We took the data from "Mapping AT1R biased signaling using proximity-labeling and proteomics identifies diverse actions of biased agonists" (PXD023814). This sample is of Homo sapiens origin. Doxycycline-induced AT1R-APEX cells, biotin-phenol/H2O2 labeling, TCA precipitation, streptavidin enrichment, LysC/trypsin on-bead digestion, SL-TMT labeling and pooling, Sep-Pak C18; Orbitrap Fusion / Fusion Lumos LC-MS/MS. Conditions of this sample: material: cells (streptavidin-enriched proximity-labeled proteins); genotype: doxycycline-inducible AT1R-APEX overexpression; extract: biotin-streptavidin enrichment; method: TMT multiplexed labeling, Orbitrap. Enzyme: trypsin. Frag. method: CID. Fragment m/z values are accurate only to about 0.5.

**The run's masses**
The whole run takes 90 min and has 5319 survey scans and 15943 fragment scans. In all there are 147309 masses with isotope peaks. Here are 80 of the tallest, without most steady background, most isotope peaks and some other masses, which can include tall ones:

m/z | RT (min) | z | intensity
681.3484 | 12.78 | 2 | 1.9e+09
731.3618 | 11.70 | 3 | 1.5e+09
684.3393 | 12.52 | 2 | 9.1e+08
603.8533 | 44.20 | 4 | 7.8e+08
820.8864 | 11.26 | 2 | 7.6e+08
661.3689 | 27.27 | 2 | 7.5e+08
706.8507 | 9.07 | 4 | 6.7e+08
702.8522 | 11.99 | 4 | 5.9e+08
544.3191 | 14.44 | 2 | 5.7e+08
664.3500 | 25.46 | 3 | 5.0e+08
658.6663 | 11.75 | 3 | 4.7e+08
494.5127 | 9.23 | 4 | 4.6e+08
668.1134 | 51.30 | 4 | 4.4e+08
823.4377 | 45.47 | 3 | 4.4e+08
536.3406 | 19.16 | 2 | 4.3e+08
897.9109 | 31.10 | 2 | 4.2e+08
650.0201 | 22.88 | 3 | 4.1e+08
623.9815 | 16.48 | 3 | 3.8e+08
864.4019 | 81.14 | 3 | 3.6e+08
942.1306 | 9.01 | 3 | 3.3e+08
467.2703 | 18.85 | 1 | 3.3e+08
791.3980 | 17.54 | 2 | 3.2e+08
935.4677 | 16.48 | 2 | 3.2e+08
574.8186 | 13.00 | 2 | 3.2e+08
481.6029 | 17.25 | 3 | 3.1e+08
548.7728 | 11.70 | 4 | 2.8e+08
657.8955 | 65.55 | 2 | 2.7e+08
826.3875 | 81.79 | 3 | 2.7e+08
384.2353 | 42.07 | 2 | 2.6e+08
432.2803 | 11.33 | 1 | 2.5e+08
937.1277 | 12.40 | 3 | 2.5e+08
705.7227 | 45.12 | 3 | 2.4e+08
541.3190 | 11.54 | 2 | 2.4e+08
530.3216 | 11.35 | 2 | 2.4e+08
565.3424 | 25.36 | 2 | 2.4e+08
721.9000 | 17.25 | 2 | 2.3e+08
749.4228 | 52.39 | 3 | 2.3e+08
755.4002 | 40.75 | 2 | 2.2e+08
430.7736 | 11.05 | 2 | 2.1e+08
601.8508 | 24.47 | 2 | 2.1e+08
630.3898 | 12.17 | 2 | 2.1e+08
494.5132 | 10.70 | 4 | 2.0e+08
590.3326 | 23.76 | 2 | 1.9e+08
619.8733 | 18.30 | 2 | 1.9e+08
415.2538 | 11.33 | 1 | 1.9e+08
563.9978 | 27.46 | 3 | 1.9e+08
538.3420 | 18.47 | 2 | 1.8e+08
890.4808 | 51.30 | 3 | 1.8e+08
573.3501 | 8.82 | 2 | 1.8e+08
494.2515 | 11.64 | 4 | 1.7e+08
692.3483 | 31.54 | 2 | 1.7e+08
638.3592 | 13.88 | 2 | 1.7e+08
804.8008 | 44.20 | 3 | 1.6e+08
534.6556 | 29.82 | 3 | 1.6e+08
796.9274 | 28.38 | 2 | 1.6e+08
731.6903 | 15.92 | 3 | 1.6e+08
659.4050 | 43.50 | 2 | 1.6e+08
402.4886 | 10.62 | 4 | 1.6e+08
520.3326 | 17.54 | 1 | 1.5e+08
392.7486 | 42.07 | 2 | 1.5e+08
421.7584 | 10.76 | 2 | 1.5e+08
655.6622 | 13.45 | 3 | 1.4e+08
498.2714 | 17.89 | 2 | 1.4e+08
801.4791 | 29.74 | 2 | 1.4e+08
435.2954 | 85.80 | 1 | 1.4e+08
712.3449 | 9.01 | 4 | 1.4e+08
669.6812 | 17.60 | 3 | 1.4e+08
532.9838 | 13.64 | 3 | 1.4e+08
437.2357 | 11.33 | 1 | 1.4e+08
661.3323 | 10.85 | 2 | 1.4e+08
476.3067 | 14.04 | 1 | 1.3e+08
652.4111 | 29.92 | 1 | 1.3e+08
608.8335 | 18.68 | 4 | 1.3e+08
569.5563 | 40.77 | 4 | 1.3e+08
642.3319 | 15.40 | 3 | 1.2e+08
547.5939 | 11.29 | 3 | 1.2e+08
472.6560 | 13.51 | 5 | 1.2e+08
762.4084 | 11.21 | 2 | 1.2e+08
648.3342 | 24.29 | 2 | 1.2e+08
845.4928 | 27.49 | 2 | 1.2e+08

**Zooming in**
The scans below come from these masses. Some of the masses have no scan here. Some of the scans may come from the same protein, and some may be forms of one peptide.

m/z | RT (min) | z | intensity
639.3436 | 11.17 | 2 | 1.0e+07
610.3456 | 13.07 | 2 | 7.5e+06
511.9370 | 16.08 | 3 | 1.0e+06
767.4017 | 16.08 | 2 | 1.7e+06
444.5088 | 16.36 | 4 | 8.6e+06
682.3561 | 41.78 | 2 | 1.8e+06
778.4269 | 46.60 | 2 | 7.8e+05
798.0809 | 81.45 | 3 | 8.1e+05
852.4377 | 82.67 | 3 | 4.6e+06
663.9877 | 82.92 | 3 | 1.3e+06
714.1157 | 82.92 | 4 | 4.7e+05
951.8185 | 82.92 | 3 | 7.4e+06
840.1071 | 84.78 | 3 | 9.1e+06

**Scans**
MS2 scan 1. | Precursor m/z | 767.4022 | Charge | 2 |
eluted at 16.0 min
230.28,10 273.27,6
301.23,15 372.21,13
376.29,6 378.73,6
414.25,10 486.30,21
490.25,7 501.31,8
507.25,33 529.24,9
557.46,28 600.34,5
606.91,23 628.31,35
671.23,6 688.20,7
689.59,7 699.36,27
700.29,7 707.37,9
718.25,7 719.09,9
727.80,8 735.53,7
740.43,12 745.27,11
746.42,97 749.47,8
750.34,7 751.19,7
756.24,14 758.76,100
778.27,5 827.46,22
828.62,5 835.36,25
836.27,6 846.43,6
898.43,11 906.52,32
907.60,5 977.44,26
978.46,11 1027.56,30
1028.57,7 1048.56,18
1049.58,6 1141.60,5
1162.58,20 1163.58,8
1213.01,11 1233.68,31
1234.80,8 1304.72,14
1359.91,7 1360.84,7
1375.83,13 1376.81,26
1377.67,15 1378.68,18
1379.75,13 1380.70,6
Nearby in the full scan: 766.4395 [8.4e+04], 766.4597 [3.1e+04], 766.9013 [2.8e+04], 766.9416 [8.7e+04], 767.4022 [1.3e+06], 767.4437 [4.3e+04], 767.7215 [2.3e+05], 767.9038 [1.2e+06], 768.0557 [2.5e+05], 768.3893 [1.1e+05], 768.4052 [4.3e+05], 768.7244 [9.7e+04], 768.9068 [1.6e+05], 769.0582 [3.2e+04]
Fragment annotation:
273.27 → a1+
301.23 → b1+
372.21 → b2+
376.29 → y3-NH3+
486.30 → b3+
490.25 → y4-NH3+
507.25 → y4+
529.24 → a4+
557.46 → b4+
600.34 → a5+
628.31 → b5+
699.36 → b6+
700.29 → b6+ 13C
707.37 → y6+
758.76 → precursor-H2O++
778.27 → y7+
827.46 → b8+
828.62 → b8+ 13C
835.36 → y8+
836.27 → y8+ 13C
898.43 → b9+
906.52 → y9+
907.60 → y9+ 13C
977.44 → y10+
978.46 → y10+ 13C
1027.56 → b10+
1028.57 → b10+ 13C
1048.56 → y11+
1049.58 → y11+ 13C
1141.60 → b11+
1162.58 → y12+
1163.58 → y12+ 13C
1233.68 → y13+
1234.80 → y13+ 13C
Sequences that fit:
* (+229.16)-AANAAAGAAENAFR - very strong

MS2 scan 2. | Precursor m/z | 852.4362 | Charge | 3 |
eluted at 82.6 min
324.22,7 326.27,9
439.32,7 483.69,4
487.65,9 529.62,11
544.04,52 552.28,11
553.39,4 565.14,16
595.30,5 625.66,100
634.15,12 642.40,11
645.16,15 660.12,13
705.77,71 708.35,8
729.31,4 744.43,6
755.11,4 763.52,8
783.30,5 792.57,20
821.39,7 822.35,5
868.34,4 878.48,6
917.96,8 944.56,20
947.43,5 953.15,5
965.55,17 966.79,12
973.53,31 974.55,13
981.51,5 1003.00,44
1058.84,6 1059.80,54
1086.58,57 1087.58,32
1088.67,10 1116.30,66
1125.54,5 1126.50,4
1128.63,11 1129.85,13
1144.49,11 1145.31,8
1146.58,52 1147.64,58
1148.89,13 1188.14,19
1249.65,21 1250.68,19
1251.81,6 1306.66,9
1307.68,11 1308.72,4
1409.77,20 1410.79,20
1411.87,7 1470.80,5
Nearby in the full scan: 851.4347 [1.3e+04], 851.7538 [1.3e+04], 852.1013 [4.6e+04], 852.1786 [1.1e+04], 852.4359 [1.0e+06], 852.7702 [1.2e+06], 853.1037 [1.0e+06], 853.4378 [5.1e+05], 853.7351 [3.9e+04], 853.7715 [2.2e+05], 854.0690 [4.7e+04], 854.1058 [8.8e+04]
Fragment annotation:
326.27 → y3+
439.32 → y4+
544.04 → b8++
552.28 → y5+
553.39 → y5+ 13C
642.40 → b4+
705.77 → b10++
729.31 → b5+
953.15 → b15++
973.53 → b7+
974.55 → b7+ 13C
1086.58 → b8+
1087.58 → b8+ 13C
1128.63 → y11-H2O+
1144.49 → b19++
1146.58 → y11+
1249.65 → b9+
1250.68 → b9+ 13C
1306.66 → y12+
1409.77 → b10+
1410.79 → b10+ 13C
Sequences that fit:
* (+229.16)-EGILSDEIYC(+57.02)PPETAVLLGSY - strong

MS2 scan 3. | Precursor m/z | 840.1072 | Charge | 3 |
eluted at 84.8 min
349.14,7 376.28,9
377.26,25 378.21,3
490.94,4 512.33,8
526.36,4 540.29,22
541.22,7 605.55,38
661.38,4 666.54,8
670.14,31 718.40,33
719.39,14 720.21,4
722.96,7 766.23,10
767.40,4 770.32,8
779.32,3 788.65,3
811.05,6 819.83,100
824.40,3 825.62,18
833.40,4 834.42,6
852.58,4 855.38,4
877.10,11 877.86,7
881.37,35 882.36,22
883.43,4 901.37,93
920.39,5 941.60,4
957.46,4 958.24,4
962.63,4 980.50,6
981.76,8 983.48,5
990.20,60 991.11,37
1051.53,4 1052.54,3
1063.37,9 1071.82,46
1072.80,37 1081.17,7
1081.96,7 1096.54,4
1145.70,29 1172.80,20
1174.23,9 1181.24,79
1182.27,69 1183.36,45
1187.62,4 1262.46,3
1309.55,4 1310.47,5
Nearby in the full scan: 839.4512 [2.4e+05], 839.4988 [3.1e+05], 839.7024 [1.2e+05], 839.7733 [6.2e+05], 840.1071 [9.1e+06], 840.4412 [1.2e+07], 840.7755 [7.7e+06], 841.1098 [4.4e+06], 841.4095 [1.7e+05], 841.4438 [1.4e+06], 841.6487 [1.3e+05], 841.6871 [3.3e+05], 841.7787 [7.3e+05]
Fragment annotation:
349.14 → a1+
376.28 → y1+
377.26 → b1+
378.21 → b1+ 13C
512.33 → a2+
540.29 → b2+
541.22 → b2+ 13C
605.55 → y8++
670.14 → y9++
718.40 → y4+
719.39 → y4+ 13C
819.83 → y12++
855.38 → y5+
877.10 → y13++
881.37 → b5+
882.36 → b5+ 13C
901.37 → b13++
941.60 → y14++
957.46 → b14++
980.50 → b6+
983.48 → y6+
990.20 → y15++
1051.53 → b7+
1052.54 → b7+ 13C
1071.82 → y16++ or b16++
1096.54 → y7+
1309.55 → b9+
Sequences that fit:
* (+229.16)-FYPEDVAEELIQDITQK(+229.16) with a sodium ion in place of a proton (+21.982 Da); the site is not settled - strong

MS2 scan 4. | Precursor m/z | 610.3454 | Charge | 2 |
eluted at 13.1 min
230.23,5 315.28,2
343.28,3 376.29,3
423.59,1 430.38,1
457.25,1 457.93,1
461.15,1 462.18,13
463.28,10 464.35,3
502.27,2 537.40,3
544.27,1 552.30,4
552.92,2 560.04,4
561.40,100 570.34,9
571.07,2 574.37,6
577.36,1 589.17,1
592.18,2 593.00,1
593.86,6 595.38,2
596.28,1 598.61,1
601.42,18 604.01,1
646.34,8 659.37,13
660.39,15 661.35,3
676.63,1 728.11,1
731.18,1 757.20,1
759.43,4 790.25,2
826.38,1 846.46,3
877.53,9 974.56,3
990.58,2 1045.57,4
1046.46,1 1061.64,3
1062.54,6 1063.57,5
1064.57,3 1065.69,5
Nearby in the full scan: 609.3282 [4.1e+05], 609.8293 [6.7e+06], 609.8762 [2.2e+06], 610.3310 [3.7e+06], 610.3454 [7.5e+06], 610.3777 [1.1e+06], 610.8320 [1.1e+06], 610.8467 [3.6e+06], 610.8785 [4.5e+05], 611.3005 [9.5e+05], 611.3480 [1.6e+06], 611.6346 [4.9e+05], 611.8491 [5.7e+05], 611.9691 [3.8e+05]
Fragment annotation:
343.28 → b1+
574.37 → y5+
601.42 → precursor-H2O++
646.34 → b4+
759.43 → b5+
846.46 → b6+
877.53 → y8+
974.56 → b7+
1045.57 → b8+
1046.46 → b8+ 13C
Sequences that fit:
* (+229.16)-LSSELSQAR - very strong

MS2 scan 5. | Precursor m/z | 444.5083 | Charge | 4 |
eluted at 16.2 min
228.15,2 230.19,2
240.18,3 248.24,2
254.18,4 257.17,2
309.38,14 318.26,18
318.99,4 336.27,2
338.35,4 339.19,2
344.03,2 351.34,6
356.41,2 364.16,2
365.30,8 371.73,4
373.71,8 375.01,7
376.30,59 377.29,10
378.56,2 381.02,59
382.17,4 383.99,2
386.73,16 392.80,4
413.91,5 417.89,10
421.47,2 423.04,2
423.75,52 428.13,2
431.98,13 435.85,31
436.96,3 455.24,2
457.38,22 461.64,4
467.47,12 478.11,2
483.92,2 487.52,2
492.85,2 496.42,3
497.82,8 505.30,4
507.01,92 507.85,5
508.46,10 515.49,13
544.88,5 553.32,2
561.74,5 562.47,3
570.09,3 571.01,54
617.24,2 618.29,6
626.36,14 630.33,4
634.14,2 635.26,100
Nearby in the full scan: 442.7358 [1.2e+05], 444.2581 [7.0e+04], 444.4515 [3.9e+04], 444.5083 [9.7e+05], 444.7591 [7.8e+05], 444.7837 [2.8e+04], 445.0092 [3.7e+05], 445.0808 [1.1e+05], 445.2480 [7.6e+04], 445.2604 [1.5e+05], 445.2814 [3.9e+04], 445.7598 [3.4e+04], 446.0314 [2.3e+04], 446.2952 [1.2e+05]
Fragment annotation:
318.26 → y3++
376.30 → y1+
377.29 → y1+ 13C
431.98 → y5++
455.24 → b2+
457.38 → b6++
497.82 → b7-H2O++
507.01 → b7++ or y2+
571.01 → b8++
635.26 → y3+
Sequences that fit:
* (+229.16)-KPDTIEVQQMK(+229.16) - moderate
* K(+229.16)PDTIEVQQMK(+229.16) - very weak
The peaks do not settle the modification site.

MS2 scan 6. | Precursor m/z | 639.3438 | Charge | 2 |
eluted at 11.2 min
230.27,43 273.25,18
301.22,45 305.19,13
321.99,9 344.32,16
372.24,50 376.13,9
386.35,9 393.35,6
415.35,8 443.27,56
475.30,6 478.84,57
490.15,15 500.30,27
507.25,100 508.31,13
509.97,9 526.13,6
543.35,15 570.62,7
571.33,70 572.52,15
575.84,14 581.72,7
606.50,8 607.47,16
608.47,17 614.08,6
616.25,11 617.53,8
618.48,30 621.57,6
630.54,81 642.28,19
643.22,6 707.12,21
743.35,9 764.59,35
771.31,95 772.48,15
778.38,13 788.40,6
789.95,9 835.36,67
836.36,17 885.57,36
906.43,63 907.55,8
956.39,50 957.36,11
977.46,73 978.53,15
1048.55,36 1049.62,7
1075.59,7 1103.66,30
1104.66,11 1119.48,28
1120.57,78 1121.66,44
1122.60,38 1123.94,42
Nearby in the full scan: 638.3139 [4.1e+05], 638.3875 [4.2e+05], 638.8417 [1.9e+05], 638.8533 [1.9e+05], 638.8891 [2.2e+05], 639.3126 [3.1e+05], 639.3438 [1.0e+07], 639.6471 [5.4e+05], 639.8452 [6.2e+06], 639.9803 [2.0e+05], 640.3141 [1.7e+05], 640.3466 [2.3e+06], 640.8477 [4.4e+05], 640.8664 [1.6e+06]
Relative to scan 1, the neutral mass is about 256.12 Da lighter. The peaks in common include that scan's b1+, b2+, y4+, y7+, y8+, y9+ and y10+. Moved by the same mass: that scan's b6+ to 443.27 (b3+ here), b8+ to 571.33 (b5+ here), b9+ to 642.28 (b6+ here), b10+ to 771.31 (b7+ here), b11+ to 885.57 (b8+ here).
Fragment annotation:
273.25 → a1+
301.22 → b1+
305.19 → y2-NH3+
344.32 → a2+
372.24 → b2+
376.13 → y3-NH3+
393.35 → y3+
415.35 → a3+
443.27 → b3+
490.15 → y4-NH3+
500.30 → b4+
507.25 → y4+
508.31 → y4+ 13C
543.35 → a5+
571.33 → b5+
572.52 → b5+ 13C
630.54 → precursor-H2O++
642.28 → b6+
643.22 → b6+ 13C
771.31 → b7+
772.48 → b7+ 13C
778.38 → y7+
835.36 → y8+
836.36 → y8+ 13C
885.57 → b8+
906.43 → y9+
907.55 → y9+ 13C
956.39 → b9+
957.36 → b9+ 13C
977.46 → y10+
978.53 → y10+ 13C
1075.59 → a10+
1103.66 → b10+
1104.66 → b10+ 13C
Sequences that fit:
* (+229.16)-AAAGAAENAFR - very strong

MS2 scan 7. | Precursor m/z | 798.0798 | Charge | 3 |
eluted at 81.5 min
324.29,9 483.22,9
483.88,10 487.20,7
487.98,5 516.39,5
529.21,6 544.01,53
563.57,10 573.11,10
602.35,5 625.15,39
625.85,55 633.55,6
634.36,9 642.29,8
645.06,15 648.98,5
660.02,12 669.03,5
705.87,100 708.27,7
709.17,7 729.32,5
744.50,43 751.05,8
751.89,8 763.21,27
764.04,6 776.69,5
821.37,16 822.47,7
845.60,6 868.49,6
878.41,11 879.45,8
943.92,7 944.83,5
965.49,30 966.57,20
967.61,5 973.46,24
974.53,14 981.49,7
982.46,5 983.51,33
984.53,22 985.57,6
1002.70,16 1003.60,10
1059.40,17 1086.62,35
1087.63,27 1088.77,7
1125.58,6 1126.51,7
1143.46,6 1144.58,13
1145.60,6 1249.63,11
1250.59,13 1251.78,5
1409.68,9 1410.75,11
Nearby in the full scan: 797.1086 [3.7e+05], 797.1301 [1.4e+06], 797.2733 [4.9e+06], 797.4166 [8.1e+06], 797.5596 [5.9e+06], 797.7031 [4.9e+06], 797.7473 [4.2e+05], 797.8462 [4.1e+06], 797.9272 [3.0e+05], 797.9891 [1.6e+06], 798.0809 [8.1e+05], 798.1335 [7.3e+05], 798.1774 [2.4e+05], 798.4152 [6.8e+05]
Compared with scan 2, this peptide measures about 163.07 Da lighter. Recurring here: that scan's b5+, b7+, b8+, b8++, b9+, b10+ and b19++. Moved by the same mass: scan 2's y11+ to 983.51 (y10+ here), y12+ to 1143.46 (y11+ here).
Fragment annotation:
529.21 → b3+
544.01 → b8++
729.32 → b5+
868.49 → y9-H2O+
943.92 → b15-H2O++
965.49 → y10-H2O+
966.57 → y10-H2O+ 13C
973.46 → b7+
974.53 → b7+ 13C
983.51 → y10+
984.53 → y10+ 13C
1002.70 → b16++
1059.40 → b17++
1086.62 → b8+
1087.63 → b8+ 13C
1125.58 → y11-H2O+
1143.46 → y11+
1144.58 → b19++
1249.63 → b9+
1409.68 → b10+
Sequences that fit:
* (+229.16)-EGILSDEIYC(+57.02)PPETAVLLGS - strong

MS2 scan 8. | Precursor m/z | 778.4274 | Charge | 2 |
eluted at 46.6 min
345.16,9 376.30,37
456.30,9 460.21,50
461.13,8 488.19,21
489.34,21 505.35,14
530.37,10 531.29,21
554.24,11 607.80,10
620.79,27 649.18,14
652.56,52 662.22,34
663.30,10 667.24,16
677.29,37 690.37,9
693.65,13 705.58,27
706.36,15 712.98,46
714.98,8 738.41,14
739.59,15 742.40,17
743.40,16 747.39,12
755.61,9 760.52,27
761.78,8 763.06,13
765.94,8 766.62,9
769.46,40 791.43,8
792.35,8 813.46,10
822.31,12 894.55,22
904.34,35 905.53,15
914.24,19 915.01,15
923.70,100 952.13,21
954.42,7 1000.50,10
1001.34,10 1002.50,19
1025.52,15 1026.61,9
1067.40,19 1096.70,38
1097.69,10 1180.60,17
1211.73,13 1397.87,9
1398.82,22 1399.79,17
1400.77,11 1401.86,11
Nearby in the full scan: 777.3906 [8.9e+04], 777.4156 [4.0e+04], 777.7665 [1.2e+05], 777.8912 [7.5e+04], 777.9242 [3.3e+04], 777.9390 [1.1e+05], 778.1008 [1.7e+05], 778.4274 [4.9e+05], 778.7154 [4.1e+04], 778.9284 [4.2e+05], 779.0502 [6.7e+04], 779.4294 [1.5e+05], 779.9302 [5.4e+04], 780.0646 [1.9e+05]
Fragment annotation:
345.16 → b1+
376.30 → y1+
460.21 → b2+
461.13 → b2+ 13C
489.34 → y2+
531.29 → b3+
652.56 → y3+
662.22 → b4+
663.30 → b4+ 13C
747.39 → a5+
769.46 → precursor-H2O++
894.55 → y5+
904.34 → b6+
905.53 → b6+ 13C
1025.52 → y6+
1026.61 → y6+ 13C
1067.40 → b7+
1096.70 → y7+
1097.69 → y7+ 13C
1180.60 → b8+
1211.73 → y8+
Sequences that fit:
* (+229.16)-DN(+0.98)AMLEYLK(+229.16) - very strong

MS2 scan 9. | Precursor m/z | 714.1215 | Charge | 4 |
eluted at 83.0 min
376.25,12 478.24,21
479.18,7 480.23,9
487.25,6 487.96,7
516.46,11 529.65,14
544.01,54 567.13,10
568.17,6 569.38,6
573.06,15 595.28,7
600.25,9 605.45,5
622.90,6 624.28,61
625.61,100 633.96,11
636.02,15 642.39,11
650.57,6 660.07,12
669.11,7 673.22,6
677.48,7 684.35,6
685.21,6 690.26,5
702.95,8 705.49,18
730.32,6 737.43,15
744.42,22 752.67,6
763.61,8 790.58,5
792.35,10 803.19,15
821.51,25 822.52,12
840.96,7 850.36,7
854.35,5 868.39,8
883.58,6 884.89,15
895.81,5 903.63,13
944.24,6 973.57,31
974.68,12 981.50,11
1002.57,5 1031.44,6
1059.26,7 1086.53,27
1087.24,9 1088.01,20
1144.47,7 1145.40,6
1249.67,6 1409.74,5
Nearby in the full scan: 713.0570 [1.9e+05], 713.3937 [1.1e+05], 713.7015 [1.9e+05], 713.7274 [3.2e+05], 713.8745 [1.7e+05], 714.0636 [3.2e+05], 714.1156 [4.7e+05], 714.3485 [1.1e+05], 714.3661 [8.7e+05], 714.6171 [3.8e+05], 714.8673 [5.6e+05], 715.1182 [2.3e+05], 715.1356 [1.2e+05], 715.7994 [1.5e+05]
Against scan 2, this peptide measures about 298.17 Da heavier. Recurring here: scan 2's b4+, b7+, b8+, b8++, b9+, b10+ and b10++. Shifted by that mass: scan 2's y3+ to 624.28 (y6+ here), y4+ to 737.43 (y7+ here), y5+ to 850.36 (y8+ here).
Fragment annotation:
480.23 → y4+
544.01 → b8++
624.28 → y6+
625.61 → b9++
642.39 → b4+
705.49 → b10++
737.43 → y7+
850.36 → y8+
973.57 → b7+
974.68 → b7+ 13C
1059.26 → b17++
1086.53 → b8+
1249.67 → b9+
1409.74 → b10+
Sequences that fit:
* (+229.16)-EGILSDEIYC(+57.02)PPETAVLLGSYAVQ - strong

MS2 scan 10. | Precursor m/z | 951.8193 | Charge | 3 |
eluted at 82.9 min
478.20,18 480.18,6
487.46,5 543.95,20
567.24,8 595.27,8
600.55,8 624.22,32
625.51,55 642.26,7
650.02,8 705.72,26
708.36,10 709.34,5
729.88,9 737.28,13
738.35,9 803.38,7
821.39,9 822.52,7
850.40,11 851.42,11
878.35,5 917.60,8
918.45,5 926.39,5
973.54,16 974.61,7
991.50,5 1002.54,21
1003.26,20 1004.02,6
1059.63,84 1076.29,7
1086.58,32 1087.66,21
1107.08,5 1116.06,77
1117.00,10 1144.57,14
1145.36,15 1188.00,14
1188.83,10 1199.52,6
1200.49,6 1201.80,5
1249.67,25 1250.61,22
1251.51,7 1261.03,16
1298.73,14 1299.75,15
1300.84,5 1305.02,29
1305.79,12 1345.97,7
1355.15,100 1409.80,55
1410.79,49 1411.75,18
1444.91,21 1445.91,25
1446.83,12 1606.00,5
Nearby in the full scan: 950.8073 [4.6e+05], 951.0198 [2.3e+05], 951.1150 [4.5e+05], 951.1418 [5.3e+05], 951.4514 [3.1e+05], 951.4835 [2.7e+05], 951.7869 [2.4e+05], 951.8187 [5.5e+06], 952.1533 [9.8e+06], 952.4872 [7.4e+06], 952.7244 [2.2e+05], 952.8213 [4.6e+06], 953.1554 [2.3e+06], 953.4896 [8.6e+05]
The same neutral mass as scan 9, in a different charge state and at about the same time. Shared peaks include that scan's b8++, b9+, b9++, b10+, y4+, y6+, y7+ and y8+.
Fragment annotation:
480.18 → y4+
543.95 → b8++
567.24 → y5+
624.22 → y6+
625.51 → b9++
642.26 → b4+
737.28 → y7+
850.40 → y8+
917.60 → b14++
973.54 → b7+
974.61 → b7+ 13C
1002.54 → b16++ or y10-H2O+
1086.58 → b8+
1087.66 → b8+ 13C
1116.06 → b18++
1144.57 → b19++
1188.00 → b20++
1249.67 → b9+
1305.02 → b22++
1409.80 → b10+
1410.79 → b10+ 13C
1444.91 → y14+
Sequences that fit:
* (+229.16)-EGILSDEIYC(+57.02)PPETAVLLGSYAVQ - very strong

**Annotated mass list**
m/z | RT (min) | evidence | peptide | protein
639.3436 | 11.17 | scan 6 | (+229.16)-AAAGAAENAFR | SCAMP3
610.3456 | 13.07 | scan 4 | (+229.16)-LSSELSQAR | EZR
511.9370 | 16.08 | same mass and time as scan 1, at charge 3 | (+229.16)-AANAAAGAAENAFR | SCAMP3
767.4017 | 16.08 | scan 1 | (+229.16)-AANAAAGAAENAFR | SCAMP3
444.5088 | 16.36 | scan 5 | (+229.16)-KPDTIEVQQMK(+229.16) (site uncertain) | EZR (or a close relative)
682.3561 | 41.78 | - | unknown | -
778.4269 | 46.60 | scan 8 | (+229.16)-DN(+0.98)AMLEYLK(+229.16) | EZR
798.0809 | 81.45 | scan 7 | (+229.16)-EGILSDEIYC(+57.02)PPETAVLLGS | EZR
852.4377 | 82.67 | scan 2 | (+229.16)-EGILSDEIYC(+57.02)PPETAVLLGSY | EZR
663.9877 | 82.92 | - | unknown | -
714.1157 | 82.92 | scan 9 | (+229.16)-EGILSDEIYC(+57.02)PPETAVLLGSYAVQ | EZR
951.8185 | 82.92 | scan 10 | (+229.16)-EGILSDEIYC(+57.02)PPETAVLLGSYAVQ | EZR
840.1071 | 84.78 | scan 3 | (+229.16)-FYPEDVAEELIQDITQK(+229.16) with a sodium ion in place of a proton (+21.982 Da) (unlocalised) | EZR

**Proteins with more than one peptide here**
- Scans 1 and 6: 2 peptides of Secretory carrier-associated membrane protein 3 (SCAMP3, O14828). These scans cover residues 332-345 of its 347 residues.
- Scans 2, 3, 4, 5, 7, 8, 9 and 10: 7 peptides of Ezrin (EZR, P15311). These scans cover residues 84-100, 108-131, 185-193, 296-306 and 534-542 of its 586 residues. 1 of the peptides could also come from a close relative.